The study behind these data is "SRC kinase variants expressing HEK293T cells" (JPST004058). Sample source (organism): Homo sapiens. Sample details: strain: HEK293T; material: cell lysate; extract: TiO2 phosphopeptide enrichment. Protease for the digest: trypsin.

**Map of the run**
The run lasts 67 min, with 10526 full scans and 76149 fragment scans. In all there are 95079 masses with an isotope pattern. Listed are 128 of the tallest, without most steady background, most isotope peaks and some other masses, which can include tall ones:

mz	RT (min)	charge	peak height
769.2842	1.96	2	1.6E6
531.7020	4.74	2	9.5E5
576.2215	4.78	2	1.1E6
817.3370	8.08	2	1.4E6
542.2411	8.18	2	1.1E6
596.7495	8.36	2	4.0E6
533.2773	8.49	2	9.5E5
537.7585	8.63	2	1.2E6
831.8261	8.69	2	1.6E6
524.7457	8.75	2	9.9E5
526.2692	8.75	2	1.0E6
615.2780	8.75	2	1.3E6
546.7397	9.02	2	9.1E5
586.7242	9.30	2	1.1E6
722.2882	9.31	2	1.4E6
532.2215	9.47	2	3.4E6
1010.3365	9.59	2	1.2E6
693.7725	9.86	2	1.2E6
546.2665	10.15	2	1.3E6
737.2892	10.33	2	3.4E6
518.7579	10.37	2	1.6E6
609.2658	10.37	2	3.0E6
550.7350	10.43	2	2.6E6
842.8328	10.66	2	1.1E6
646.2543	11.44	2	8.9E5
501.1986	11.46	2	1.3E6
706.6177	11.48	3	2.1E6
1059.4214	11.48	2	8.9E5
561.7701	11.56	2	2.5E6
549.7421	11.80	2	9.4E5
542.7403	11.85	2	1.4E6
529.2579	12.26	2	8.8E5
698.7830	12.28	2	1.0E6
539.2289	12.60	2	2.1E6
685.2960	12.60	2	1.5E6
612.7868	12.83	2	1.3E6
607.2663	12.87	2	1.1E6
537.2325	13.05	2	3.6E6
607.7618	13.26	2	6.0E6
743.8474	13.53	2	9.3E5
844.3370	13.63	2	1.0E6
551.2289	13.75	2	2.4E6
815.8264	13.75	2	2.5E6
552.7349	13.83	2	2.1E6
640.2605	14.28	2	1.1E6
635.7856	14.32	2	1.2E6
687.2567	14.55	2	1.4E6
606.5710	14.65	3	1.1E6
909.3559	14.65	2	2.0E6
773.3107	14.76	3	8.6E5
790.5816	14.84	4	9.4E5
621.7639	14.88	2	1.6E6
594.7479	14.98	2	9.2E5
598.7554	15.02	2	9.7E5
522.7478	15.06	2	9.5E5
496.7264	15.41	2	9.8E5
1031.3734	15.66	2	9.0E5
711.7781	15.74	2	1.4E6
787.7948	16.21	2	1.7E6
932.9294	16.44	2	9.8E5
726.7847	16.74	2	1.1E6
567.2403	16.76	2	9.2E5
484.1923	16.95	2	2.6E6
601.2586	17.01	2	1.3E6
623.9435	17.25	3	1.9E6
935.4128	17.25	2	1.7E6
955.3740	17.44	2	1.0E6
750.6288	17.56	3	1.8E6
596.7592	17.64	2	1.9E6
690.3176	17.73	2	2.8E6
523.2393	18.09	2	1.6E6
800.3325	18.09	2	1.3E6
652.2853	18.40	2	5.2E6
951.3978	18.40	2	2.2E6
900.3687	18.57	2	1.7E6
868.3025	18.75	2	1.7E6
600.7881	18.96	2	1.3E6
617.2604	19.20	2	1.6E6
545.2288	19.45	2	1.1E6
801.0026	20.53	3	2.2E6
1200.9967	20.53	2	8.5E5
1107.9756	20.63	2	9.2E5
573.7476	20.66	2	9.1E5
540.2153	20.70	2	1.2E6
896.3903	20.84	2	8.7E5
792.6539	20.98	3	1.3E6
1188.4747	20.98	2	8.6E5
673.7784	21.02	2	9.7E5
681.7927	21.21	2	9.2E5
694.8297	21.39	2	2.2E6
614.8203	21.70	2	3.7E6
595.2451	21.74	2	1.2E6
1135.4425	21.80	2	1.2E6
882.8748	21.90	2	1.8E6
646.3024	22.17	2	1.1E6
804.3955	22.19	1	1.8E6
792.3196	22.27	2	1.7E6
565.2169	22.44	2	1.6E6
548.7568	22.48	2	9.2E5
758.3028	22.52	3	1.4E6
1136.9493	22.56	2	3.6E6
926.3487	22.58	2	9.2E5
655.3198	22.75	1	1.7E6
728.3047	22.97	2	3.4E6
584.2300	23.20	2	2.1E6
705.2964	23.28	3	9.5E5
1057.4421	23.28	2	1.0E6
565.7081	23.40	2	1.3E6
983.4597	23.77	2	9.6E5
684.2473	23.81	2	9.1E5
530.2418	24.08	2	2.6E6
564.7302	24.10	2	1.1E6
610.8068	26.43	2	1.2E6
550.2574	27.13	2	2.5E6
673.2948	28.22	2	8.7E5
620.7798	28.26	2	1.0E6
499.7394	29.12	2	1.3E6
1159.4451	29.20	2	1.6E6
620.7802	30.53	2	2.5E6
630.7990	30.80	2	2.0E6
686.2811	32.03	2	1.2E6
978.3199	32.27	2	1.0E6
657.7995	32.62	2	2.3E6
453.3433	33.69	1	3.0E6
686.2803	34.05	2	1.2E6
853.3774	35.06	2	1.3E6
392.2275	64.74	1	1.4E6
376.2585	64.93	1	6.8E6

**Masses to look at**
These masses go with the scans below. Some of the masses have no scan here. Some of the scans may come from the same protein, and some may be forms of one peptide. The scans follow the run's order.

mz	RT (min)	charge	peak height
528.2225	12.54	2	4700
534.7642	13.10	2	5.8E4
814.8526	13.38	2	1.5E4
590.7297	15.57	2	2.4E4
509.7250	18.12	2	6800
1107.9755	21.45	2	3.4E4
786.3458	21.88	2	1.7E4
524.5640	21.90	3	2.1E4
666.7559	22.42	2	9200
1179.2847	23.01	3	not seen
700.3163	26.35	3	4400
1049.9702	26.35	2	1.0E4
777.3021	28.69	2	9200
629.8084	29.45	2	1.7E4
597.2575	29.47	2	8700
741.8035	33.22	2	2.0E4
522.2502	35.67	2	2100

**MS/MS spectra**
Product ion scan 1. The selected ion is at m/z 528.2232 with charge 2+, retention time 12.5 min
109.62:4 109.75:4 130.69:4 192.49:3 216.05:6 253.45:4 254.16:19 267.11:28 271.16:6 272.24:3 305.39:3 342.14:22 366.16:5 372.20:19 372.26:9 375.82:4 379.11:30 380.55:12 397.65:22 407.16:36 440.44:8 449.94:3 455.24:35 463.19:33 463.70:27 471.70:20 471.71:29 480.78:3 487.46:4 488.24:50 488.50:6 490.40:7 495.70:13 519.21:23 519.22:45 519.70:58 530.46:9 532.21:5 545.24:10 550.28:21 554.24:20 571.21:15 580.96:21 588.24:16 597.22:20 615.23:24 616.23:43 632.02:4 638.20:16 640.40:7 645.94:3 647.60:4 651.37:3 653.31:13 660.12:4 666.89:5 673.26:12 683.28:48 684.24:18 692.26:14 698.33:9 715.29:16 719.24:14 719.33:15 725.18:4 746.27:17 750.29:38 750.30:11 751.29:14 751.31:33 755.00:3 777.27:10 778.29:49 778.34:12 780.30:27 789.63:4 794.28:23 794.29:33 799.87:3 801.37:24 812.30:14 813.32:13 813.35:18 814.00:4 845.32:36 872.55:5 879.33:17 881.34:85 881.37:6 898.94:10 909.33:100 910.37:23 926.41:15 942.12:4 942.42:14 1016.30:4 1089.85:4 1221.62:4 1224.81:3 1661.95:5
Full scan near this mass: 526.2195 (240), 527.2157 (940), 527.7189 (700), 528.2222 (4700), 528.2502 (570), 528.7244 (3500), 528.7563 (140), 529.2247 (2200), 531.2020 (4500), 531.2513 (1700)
Peptide: RSQY(+79.97)YMK
Probability: 90%
Source protein: Nuclear cap-binding protein subunit 3 (NCBP3, Q53F19)
Annotation:
909.33 → b6
881.34 → y6-H2O
519.70 → parent-NH3(2+)
778.29 → b5
519.22 → parent-H2O(2+)
750.29 → a5
615.23 → b4
597.22 → b4-H2O
372.20 → b3
684.24 → y4
812.30 → y5

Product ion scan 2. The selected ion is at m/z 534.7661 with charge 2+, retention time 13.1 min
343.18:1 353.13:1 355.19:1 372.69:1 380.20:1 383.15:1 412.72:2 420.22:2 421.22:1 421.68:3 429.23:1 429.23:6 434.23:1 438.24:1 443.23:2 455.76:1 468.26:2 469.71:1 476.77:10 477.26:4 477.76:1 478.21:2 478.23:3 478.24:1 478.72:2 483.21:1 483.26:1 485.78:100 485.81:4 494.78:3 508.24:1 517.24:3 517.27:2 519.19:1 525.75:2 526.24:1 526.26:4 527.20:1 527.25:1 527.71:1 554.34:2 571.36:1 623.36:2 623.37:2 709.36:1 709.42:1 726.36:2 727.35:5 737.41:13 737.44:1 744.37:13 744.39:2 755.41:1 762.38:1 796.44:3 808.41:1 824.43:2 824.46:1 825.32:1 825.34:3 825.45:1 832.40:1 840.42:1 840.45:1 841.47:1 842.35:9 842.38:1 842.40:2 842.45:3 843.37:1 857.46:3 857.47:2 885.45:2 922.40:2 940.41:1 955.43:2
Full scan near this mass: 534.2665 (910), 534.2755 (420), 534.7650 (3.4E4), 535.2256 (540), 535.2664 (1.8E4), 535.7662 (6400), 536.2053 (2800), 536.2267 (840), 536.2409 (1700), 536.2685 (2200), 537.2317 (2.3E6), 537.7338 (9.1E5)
Peptide: LLGRNSNS(+79.97)K
Probability: 60%
Other candidates: LLGRNS(+79.97)NSK (40%)
Too few site-determining ions to place the modification firmly.
Source protein: Cold shock domain-containing protein E1 (CSDE1, O75534)
Annotation (first sequence):
485.78 → parent-H3PO4(2+)
744.37 → y7-H3PO4
737.41 → b7-H2O
842.35 → y7
429.23 → y8-H3PO4(2+)
526.26 → parent-NH3(2+)
857.46 → y8-H3PO4
421.68 → y7(2+)
478.23 → y8(2+)
554.34 → b5
412.72 → b8-H3PO4(2+)
922.40 → b8
623.36 → b6-H2O
824.43 → b8-H3PO4
955.43 → y8
525.75 → parent-H2O(2+)
755.41 → b7
825.32 → y7-NH3
469.71 → y8-NH3(2+)
372.69 → y7-H3PO4(2+)

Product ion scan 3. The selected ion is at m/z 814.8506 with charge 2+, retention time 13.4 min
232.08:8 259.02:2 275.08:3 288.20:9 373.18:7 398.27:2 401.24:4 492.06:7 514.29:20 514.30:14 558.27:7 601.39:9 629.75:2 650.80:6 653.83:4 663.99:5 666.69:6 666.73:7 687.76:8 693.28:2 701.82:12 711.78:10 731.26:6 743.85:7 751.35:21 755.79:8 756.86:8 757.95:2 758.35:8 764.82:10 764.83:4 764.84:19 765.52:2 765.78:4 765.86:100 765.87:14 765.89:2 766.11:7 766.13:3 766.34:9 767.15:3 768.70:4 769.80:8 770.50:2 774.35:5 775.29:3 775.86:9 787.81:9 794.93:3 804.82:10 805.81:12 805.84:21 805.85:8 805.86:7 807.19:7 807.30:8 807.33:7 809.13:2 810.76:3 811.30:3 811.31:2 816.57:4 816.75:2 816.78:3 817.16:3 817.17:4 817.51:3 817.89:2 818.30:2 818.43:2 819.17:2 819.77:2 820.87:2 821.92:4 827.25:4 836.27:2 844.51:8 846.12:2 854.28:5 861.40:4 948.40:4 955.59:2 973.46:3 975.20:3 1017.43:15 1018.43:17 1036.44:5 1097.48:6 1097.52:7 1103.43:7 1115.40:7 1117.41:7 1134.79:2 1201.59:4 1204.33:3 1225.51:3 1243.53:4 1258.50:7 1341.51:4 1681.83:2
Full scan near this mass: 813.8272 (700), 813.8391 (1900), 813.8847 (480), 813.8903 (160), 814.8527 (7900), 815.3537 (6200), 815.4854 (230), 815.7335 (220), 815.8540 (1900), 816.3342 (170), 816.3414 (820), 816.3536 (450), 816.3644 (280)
Peptide: RTDANESSSS(+79.97)PEIR
Probability: 85%
Source protein: Lethal(3)malignant brain tumor-like protein 3 (L3MBTL3, Q96JM7)
Annotation:
765.86 → parent-H3PO4(2+)
1018.43 → b10-H3PO4 iso1
1017.43 → b10-H3PO4
514.30 → y4
805.85 → parent-H2O(2+)
1115.40 → b10
373.18 → b3
558.27 → b5
774.35 → b7
1243.53 → b12-H3PO4
948.40 → b9
1341.51 → b12
973.46 → y9-H3PO4

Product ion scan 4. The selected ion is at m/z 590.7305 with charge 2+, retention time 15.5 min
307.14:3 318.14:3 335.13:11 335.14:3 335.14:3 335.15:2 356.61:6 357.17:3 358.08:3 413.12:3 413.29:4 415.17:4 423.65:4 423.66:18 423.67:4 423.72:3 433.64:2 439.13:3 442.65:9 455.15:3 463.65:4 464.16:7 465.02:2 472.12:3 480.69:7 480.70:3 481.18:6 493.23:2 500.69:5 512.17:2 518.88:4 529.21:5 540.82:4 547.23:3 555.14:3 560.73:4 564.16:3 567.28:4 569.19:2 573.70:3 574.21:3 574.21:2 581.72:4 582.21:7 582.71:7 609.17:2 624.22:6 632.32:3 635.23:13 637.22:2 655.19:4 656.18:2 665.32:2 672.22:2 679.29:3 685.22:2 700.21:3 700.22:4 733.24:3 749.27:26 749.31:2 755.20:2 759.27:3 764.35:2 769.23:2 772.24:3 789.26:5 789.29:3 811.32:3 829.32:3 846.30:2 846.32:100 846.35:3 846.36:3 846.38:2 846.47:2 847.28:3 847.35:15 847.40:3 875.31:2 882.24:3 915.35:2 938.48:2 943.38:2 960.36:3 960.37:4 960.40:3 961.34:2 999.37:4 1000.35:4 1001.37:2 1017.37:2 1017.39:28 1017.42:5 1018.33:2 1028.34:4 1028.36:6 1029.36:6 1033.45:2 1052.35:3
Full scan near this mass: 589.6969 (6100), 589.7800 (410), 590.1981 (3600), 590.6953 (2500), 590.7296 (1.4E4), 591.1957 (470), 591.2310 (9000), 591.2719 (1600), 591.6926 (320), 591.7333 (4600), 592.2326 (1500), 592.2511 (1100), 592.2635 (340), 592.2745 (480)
Peptide: YGNPNY(+79.97)GGMK
Probability: 99%
Source protein: Nuclear cap-binding protein subunit 3 (NCBP3, Q53F19)
Annotation:
846.32 → y7
1017.39 → y9
749.27 → y6
423.66 → y7(2+)
635.23 → y5
335.13 → b3
480.69 → y8(2+)
582.71 → parent-NH3(2+) iso1
582.21 → parent-NH3(2+)
789.26 → b6
500.69 → y9-NH3(2+)
529.21 → b5-NH3
581.72 → parent-H2O(2+)
960.37 → y8
700.22 → int. PNY(+79.97)GGM
772.24 → b6-NH3
307.14 → a3

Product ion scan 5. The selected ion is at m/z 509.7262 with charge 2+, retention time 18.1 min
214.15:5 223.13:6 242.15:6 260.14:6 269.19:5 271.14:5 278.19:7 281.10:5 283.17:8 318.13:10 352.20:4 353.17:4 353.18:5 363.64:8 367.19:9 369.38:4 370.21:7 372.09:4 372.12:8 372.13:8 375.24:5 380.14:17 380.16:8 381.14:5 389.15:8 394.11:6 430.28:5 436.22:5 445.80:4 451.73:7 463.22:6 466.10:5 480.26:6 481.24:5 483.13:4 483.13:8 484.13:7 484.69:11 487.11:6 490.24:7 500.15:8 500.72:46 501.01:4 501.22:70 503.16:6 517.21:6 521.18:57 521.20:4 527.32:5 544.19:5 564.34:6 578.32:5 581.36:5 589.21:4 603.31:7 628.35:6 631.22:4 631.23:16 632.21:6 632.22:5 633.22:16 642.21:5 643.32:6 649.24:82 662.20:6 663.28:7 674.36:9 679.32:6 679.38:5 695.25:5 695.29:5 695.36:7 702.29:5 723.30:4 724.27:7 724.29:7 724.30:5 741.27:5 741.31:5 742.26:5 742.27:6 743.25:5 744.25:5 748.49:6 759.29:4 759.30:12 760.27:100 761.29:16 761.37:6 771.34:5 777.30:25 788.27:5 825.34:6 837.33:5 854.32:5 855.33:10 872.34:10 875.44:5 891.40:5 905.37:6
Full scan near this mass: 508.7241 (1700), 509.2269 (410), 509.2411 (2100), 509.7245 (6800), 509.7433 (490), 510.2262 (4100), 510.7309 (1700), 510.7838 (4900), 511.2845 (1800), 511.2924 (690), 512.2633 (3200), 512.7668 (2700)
Peptide: QIQQY(+79.97)MK
Probability: 98%
Source protein: Heat shock 70 kDa protein 4 (HSPA4, P34932)
Annotation:
760.27 → y5-NH3
649.24 → y4
521.18 → y3
500.72 → parent-H2O(2+)
777.30 → y5
631.23 → y4-H2O
872.34 → b6
500.15 → int. QQY(+79.97)
389.15 → y5(2+)
370.21 → b3
724.27 → b5-NH3
480.26 → b4-H2O
242.15 → b2
260.14 → y2-H2O
481.24 → b4-NH3
353.18 → b3-NH3
741.31 → b5
352.20 → b3-H2O

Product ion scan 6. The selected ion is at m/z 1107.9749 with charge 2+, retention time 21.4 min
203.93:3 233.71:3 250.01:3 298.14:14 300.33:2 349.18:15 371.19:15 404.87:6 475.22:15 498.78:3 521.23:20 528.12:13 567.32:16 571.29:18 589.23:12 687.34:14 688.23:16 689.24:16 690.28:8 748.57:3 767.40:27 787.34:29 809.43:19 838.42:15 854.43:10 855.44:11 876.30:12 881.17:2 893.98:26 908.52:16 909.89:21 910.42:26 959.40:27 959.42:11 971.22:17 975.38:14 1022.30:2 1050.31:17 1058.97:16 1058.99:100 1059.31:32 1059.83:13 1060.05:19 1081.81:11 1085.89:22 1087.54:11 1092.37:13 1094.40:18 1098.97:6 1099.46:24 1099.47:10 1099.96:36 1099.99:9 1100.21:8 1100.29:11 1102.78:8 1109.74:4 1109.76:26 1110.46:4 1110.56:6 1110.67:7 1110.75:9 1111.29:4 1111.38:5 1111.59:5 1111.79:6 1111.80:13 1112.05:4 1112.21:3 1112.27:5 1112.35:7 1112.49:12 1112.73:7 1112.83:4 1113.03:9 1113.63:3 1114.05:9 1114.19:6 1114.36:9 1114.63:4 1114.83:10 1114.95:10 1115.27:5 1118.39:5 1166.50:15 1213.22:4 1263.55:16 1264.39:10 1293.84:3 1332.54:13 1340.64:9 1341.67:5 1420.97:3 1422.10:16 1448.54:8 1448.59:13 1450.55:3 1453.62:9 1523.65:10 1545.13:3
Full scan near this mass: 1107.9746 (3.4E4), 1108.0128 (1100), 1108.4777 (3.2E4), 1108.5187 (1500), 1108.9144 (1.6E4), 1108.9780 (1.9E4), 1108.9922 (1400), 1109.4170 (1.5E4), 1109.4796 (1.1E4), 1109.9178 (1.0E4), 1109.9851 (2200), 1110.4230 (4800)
Peptide: PAETPVATSPTATDSTS(+79.97)GDSSR
Probability: 35%
Other candidates: PAETPVATSPTATDS(+79.97)TSGDSSR (15%)
Too few site-determining ions to place the modification firmly.
Source protein: UV excision repair protein RAD23 homolog B (RAD23B, P54727), if the peptide is right
Annotation (first sequence):
1058.99 → parent-H3PO4(2+)
1099.96 → parent-NH3(2+) iso1
959.40 → y19(2+)
767.40 → b8
910.42 → y19-H3PO4(2+)
1099.46 → parent-NH3(2+)
521.23 → y5
1263.55 → y13-H3PO4
688.23 → y6
349.18 → y3
371.19 → int. PTAT
1166.50 → y12-H3PO4
298.14 → b3
1092.37 → y10
876.30 → y8
1099.47 → parent-H2O(2+) iso1
854.43 → b9
1448.54 → y14
1098.97 → parent-H2O(2+)

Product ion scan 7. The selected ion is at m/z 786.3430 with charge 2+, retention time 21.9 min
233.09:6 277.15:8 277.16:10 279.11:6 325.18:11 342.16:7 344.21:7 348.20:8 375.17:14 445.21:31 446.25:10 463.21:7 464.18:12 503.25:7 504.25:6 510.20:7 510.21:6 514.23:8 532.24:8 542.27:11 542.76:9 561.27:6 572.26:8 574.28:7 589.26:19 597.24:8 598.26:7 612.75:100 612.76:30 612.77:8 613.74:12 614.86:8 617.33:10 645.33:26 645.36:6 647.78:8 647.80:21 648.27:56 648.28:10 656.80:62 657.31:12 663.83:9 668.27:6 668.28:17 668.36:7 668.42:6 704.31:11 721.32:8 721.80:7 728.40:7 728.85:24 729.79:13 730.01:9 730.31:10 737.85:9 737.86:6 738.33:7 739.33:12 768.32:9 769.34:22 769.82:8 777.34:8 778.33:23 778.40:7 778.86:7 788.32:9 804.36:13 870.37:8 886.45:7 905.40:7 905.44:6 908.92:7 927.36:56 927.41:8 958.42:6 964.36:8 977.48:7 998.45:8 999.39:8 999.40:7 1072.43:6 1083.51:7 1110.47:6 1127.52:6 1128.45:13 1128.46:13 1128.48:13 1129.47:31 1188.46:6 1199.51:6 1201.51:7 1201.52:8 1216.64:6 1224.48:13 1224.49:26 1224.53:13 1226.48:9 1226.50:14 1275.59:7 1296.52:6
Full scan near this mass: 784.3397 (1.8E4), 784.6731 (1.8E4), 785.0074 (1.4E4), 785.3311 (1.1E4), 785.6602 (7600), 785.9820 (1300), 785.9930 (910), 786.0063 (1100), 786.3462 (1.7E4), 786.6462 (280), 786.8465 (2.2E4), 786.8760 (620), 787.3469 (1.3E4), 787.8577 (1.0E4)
Peptide: IYAPEAPY(+79.97)TSHDK
Probability: 90%
Source protein: Sister chromatid cohesion protein PDS5 homolog A (PDS5A, Q29RF7)
Annotation:
612.75 → y10(2+)
648.27 → y11(2+)
927.36 → y7
645.33 → b6
1224.49 → y10
729.79 → y12(2+)
464.18 → y7(2+)
617.33 → a6
348.20 → b3
277.15 → b2
777.34 → parent-H2O(2+)
574.28 → b5

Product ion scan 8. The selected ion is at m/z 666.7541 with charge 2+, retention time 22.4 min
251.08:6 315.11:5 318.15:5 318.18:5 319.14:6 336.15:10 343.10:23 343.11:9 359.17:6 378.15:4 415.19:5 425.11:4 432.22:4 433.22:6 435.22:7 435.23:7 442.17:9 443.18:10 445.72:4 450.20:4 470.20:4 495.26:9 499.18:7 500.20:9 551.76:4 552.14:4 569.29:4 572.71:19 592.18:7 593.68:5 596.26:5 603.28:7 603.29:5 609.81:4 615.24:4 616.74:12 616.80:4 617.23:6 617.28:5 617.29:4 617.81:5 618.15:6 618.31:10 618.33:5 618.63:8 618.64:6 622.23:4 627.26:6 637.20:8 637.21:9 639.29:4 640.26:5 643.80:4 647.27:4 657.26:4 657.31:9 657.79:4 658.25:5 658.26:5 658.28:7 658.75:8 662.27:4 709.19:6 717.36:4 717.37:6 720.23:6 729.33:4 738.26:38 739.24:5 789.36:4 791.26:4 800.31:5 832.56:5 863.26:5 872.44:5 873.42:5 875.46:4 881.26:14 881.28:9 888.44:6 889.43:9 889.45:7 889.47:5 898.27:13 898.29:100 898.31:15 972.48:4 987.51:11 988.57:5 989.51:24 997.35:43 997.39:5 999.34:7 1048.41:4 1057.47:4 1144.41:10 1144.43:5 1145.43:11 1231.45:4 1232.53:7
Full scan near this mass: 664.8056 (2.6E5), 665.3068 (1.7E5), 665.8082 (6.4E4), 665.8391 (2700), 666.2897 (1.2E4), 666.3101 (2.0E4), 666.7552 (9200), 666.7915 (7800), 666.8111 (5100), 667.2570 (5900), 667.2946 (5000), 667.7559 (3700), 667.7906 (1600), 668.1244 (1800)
Peptide: TSFVC(+57.02)TY(+79.97)C(+57.02)SK
Probability: 99%
Source protein: Vascular endothelial zinc finger 1 (VEZF1, Q14119)
Annotation:
898.29 → y6
997.35 → y7
738.26 → y5
572.71 → y8(2+)
881.26 → y6-NH3
1144.41 → y8
336.15 → b3
637.21 → y4
658.75 → parent-NH3(2+) iso1
499.18 → y7(2+)
435.23 → b4
720.23 → y5-H2O
658.25 → parent-NH3(2+)
318.15 → b3-H2O
1231.45 → y9

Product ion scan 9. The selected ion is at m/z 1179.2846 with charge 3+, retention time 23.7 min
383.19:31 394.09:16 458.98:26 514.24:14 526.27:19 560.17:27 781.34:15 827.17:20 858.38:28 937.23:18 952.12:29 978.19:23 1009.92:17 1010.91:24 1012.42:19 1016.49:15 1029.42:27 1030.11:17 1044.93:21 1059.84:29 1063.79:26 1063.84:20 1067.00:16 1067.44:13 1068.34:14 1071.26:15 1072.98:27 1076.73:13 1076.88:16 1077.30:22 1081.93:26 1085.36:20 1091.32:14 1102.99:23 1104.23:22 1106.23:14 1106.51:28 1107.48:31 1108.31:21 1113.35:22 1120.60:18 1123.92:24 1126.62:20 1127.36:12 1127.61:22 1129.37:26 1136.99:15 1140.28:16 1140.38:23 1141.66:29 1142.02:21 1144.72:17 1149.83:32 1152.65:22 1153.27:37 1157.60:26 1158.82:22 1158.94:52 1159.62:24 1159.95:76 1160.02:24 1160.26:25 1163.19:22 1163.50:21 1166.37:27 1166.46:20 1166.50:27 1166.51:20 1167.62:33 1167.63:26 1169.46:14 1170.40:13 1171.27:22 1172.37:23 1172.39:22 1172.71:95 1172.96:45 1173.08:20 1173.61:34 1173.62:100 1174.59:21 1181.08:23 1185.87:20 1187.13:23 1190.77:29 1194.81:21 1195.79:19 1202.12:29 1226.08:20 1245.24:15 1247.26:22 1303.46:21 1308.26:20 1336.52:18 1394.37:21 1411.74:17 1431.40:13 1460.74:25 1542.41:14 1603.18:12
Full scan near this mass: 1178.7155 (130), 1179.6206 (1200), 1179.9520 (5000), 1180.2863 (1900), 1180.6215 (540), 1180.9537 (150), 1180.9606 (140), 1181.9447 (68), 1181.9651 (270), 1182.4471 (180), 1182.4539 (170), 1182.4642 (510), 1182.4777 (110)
Peptide: no confident match

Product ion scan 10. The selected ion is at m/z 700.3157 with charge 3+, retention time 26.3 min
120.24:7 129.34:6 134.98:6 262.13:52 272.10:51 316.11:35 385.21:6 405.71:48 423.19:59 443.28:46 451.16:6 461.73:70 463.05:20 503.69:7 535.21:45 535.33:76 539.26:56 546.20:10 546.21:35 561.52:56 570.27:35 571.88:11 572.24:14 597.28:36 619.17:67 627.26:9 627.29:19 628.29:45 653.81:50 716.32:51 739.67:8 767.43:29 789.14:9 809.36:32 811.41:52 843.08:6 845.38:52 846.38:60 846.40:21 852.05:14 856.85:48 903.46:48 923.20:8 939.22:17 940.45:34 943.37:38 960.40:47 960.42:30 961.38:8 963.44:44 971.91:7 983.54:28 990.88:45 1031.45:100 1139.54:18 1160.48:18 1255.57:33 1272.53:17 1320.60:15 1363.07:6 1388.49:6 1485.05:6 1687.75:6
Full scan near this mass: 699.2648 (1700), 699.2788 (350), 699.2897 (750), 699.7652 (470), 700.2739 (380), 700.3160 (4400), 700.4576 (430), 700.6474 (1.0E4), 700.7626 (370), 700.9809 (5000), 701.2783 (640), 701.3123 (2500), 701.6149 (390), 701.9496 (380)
Peptide: THSVNGITEEADPTIY(+79.97)SGK
Probability: 90%
Source protein: Cold shock domain-containing protein E1 (CSDE1, O75534)
Annotation:
1031.45 → y9
423.19 → y7(2+)
539.26 → b5
845.38 → y7
405.71 → b8(2+)
960.40 → y8
943.37 → y8-NH3
316.11 → int. EAD
570.27 → b11(2+)
1160.48 → y10
1139.54 → b11
572.24 → y10-NH3(2+)

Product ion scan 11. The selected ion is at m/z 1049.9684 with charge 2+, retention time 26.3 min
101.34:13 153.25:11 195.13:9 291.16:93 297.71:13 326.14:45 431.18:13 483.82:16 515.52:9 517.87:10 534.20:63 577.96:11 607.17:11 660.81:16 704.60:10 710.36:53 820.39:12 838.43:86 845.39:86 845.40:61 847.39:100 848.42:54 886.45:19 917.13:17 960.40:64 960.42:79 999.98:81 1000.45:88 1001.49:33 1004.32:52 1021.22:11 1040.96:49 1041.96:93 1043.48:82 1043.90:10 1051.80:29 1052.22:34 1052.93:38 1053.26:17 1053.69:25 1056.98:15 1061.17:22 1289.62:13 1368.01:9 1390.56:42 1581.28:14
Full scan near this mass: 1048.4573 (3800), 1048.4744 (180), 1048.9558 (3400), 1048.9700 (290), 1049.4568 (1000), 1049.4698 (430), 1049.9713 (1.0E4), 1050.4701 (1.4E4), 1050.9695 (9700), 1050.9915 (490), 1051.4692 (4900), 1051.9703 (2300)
Peptide: THSVNGITEEADPTIY(+79.97)SGK
Probability: 90%
Source protein: Cold shock domain-containing protein E1 (CSDE1, O75534)
Annotation:
291.16 → y3
845.39 → y7
960.40 → y8
534.20 → y4
1040.96 → parent-H2O(2+)
326.14 → b3
1390.56 → y12

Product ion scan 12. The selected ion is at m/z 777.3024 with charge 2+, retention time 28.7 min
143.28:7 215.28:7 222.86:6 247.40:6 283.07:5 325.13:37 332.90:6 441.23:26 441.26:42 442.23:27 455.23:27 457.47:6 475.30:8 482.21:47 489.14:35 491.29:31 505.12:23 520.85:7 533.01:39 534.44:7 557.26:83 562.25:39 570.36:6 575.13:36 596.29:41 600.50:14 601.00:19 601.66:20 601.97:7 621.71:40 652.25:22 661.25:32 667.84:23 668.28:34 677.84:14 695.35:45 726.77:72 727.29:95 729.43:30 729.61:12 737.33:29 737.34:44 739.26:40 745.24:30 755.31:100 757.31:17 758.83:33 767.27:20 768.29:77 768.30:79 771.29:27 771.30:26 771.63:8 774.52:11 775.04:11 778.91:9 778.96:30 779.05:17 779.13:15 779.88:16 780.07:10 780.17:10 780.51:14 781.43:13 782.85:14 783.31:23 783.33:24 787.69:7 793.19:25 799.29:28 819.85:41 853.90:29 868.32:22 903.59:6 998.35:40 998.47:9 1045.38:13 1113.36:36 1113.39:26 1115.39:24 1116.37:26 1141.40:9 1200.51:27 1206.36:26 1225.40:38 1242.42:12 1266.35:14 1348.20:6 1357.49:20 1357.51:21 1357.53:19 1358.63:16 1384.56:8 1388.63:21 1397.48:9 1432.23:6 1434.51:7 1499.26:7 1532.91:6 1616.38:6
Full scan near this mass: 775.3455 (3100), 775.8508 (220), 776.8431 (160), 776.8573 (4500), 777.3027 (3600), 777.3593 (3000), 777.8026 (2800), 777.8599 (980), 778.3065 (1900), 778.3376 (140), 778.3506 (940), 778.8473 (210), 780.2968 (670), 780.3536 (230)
Peptide: TPLEDY(+79.97)SGEC(+57.02)FR
Probability: 99%
Source protein: Probable ATP-dependent RNA helicase DHX37 (DHX37, Q8IY37)
Annotation:
755.31 → y6
768.30 → parent-H2O(2+)
726.77 → y11(2+)
482.21 → y3
621.71 → y9(2+)
998.35 → y7
1225.40 → y9-NH3
1113.36 → y8
668.28 → y5
799.29 → b6
771.29 → a6
441.23 → b4
868.32 → b7-H2O
1242.42 → y9

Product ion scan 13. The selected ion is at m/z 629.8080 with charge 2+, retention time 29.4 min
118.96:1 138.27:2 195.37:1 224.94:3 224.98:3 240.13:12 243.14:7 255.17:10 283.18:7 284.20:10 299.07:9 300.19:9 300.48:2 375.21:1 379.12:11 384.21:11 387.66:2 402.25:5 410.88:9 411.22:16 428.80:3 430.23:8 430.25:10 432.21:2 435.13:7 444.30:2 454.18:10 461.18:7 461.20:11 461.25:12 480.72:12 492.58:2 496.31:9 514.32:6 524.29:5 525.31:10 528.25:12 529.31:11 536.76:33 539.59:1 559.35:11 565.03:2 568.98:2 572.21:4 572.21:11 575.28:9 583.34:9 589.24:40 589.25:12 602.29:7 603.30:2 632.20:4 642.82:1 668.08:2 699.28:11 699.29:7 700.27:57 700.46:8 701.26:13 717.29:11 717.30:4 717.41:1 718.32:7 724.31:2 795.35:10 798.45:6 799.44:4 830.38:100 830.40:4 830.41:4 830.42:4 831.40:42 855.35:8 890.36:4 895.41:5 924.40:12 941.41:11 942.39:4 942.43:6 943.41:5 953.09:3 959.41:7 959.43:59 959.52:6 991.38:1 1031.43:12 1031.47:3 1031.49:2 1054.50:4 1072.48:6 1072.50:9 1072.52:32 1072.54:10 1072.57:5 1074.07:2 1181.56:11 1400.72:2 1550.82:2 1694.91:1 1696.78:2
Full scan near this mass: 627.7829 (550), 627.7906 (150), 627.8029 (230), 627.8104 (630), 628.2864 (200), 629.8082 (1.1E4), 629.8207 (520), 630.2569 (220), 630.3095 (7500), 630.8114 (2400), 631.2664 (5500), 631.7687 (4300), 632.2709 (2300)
Peptide: SVIELQQY(+79.97)AK
Probability: 99%
Source protein: Microprocessor complex subunit DGCR8 (DGCR8, Q8WYQ5)
Annotation:
830.38 → y6
959.43 → y7
700.27 → y5-NH3
589.24 → y4
536.76 → y8(2+)
411.22 → b4-H2O
528.25 → y8-NH3(2+)
572.21 → y4-NH3
941.41 → y7-H2O
300.19 → b3
1072.50 → y8
461.18 → y3
798.45 → b7
942.39 → y7-NH3
1054.50 → y8-H2O
717.30 → y5

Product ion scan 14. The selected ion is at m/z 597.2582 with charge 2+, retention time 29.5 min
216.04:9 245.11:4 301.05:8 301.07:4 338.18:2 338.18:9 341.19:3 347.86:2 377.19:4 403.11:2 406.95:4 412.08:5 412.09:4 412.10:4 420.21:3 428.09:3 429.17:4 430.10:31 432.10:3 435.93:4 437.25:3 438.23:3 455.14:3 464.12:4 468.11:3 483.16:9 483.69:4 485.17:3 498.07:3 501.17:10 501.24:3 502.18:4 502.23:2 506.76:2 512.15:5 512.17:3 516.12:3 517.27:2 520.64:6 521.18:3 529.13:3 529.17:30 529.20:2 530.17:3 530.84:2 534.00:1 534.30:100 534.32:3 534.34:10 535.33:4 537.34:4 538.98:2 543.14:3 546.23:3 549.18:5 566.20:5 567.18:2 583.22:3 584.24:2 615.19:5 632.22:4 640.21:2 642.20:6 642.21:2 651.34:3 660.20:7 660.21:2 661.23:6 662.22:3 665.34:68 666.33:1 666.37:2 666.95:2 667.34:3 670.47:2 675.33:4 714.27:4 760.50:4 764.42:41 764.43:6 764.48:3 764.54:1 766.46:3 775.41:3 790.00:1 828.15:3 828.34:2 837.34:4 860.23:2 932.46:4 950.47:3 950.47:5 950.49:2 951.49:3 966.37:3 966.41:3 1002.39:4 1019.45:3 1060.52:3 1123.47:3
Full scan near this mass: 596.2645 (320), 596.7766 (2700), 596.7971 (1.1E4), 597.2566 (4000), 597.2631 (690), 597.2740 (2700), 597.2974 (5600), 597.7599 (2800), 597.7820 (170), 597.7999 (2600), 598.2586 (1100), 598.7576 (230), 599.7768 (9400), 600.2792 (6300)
Peptide: Y(+79.97)GEVMPVYR
Probability: 99%
Source protein: Protein TMED8 (TMED8, Q6PL24)
Annotation:
534.30 → y4
665.34 → y5
764.42 → y6
430.10 → b3
529.17 → b4
338.18 → y2
216.04 → a1
301.05 → b2
642.20 → b5-H2O
950.47 → y8
932.46 → y8-H2O
412.09 → b3-H2O
632.22 → a5
437.25 → y3
438.23 → y7-H2O(2+)
660.21 → b5

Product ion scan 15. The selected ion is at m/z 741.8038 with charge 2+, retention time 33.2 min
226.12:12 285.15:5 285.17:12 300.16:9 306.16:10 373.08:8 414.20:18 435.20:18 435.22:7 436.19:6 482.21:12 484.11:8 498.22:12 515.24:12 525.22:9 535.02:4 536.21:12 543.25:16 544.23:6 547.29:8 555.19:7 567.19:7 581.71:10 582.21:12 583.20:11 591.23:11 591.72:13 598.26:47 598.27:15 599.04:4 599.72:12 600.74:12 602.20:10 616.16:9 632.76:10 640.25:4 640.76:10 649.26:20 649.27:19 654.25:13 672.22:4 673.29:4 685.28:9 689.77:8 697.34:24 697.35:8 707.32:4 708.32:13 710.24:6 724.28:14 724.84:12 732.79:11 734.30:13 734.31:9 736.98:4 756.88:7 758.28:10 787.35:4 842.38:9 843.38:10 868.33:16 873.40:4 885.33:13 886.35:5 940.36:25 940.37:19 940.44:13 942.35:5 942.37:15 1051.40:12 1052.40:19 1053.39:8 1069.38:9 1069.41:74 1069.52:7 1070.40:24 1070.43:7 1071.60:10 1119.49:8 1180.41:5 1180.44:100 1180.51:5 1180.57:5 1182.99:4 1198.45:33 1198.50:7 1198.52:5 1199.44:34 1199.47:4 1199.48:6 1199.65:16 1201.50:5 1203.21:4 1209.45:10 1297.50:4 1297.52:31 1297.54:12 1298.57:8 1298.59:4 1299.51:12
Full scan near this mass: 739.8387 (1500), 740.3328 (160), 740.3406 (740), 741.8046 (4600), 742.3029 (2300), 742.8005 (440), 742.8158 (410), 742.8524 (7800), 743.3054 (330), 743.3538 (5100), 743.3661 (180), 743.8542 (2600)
Peptide: NAVEEY(+79.97)VYEMR
Probability: 99%
Source protein: Heat shock 70 kDa protein 4 (HSPA4, P34932)
Annotation:
1180.44 → y8-H2O
1069.41 → y7
598.26 → y4
1199.44 → y8 iso1
1198.45 → y8
1297.52 → y9
940.36 → y6
697.34 → y5
649.26 → y9(2+)
435.20 → y3
414.20 → b4
885.33 → b7
1051.40 → y7-H2O
599.72 → y8(2+)
732.79 → parent-H2O(2+)
306.16 → y2
525.22 → b5-H2O
640.25 → y9-H2O(2+)

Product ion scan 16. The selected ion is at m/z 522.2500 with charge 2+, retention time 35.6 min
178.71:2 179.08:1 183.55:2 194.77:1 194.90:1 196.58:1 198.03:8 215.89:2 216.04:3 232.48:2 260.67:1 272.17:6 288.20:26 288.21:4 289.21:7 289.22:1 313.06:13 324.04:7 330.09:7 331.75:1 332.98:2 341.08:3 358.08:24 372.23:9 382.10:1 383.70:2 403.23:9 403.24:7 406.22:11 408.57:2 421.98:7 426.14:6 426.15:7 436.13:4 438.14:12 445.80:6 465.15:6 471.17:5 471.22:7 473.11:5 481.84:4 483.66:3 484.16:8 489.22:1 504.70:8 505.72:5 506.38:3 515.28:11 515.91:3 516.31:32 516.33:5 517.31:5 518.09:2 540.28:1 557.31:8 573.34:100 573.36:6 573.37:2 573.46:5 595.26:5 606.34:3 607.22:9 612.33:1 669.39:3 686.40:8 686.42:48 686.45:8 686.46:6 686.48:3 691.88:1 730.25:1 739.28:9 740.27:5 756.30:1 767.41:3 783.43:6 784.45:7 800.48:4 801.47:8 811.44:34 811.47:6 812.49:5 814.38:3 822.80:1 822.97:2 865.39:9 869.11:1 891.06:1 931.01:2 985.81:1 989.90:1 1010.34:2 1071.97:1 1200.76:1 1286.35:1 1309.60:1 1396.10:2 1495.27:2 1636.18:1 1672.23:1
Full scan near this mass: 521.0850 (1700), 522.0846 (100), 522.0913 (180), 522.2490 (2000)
Peptide: Y(+79.97)NLGLDLR
Probability: 99%
Source protein: Glutamate dehydrogenase 2, mitochondrial (GLUD2, P49448) (or a close relative)
Annotation:
573.34 → y5
686.42 → y6
516.31 → y4
288.20 → y2
358.08 → b2
403.23 → y3
739.28 → b6-NH3
783.43 → y7-NH3
471.17 → b3
669.39 → y6-NH3
756.30 → b6

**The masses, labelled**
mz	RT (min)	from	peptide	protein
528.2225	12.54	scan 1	RSQY(+79.97)YMK	NCBP3
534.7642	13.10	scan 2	LLGRNSNS(+79.97)K (site uncertain)	CSDE1
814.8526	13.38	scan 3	RTDANESSSS(+79.97)PEIR	L3MBTL3
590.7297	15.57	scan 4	YGNPNY(+79.97)GGMK	NCBP3
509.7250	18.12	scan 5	QIQQY(+79.97)MK	HSPA4
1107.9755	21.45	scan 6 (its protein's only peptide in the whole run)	PAETPVATSPTATDSTS(+79.97)GDSSR (only a guess)	RAD23B, if the peptide is right (rests on one peptide)
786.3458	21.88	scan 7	IYAPEAPY(+79.97)TSHDK	PDS5A
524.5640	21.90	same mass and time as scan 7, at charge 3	IYAPEAPY(+79.97)TSHDK	PDS5A
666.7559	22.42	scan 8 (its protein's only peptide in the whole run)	TSFVC(+57.02)TY(+79.97)C(+57.02)SK	VEZF1 (rests on one peptide)
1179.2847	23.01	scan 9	unknown	-
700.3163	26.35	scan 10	THSVNGITEEADPTIY(+79.97)SGK	CSDE1
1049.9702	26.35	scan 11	THSVNGITEEADPTIY(+79.97)SGK	CSDE1
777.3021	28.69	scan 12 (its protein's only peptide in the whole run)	TPLEDY(+79.97)SGEC(+57.02)FR	DHX37 (rests on one peptide)
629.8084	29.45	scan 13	SVIELQQY(+79.97)AK	DGCR8
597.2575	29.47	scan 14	Y(+79.97)GEVMPVYR	TMED8
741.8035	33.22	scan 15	NAVEEY(+79.97)VYEMR	HSPA4
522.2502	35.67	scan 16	Y(+79.97)NLGLDLR	GLUD2 (or a close relative)

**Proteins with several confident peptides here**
- Scans 1 and 4: 2 peptides of Nuclear cap-binding protein subunit 3 (NCBP3, Q53F19). These scans cover residues 276-292 of its 620 residues.
- Scans 2, 10 and 11: 2 peptides of Cold shock domain-containing protein E1 (CSDE1, O75534). These scans cover residues 509-517 and 582-600 of its 798 residues.
- Scans 5 and 15: 2 peptides of Heat shock 70 kDa protein 4 (HSPA4, P34932). These scans cover residues 619-629 and 705-711 of its 840 residues.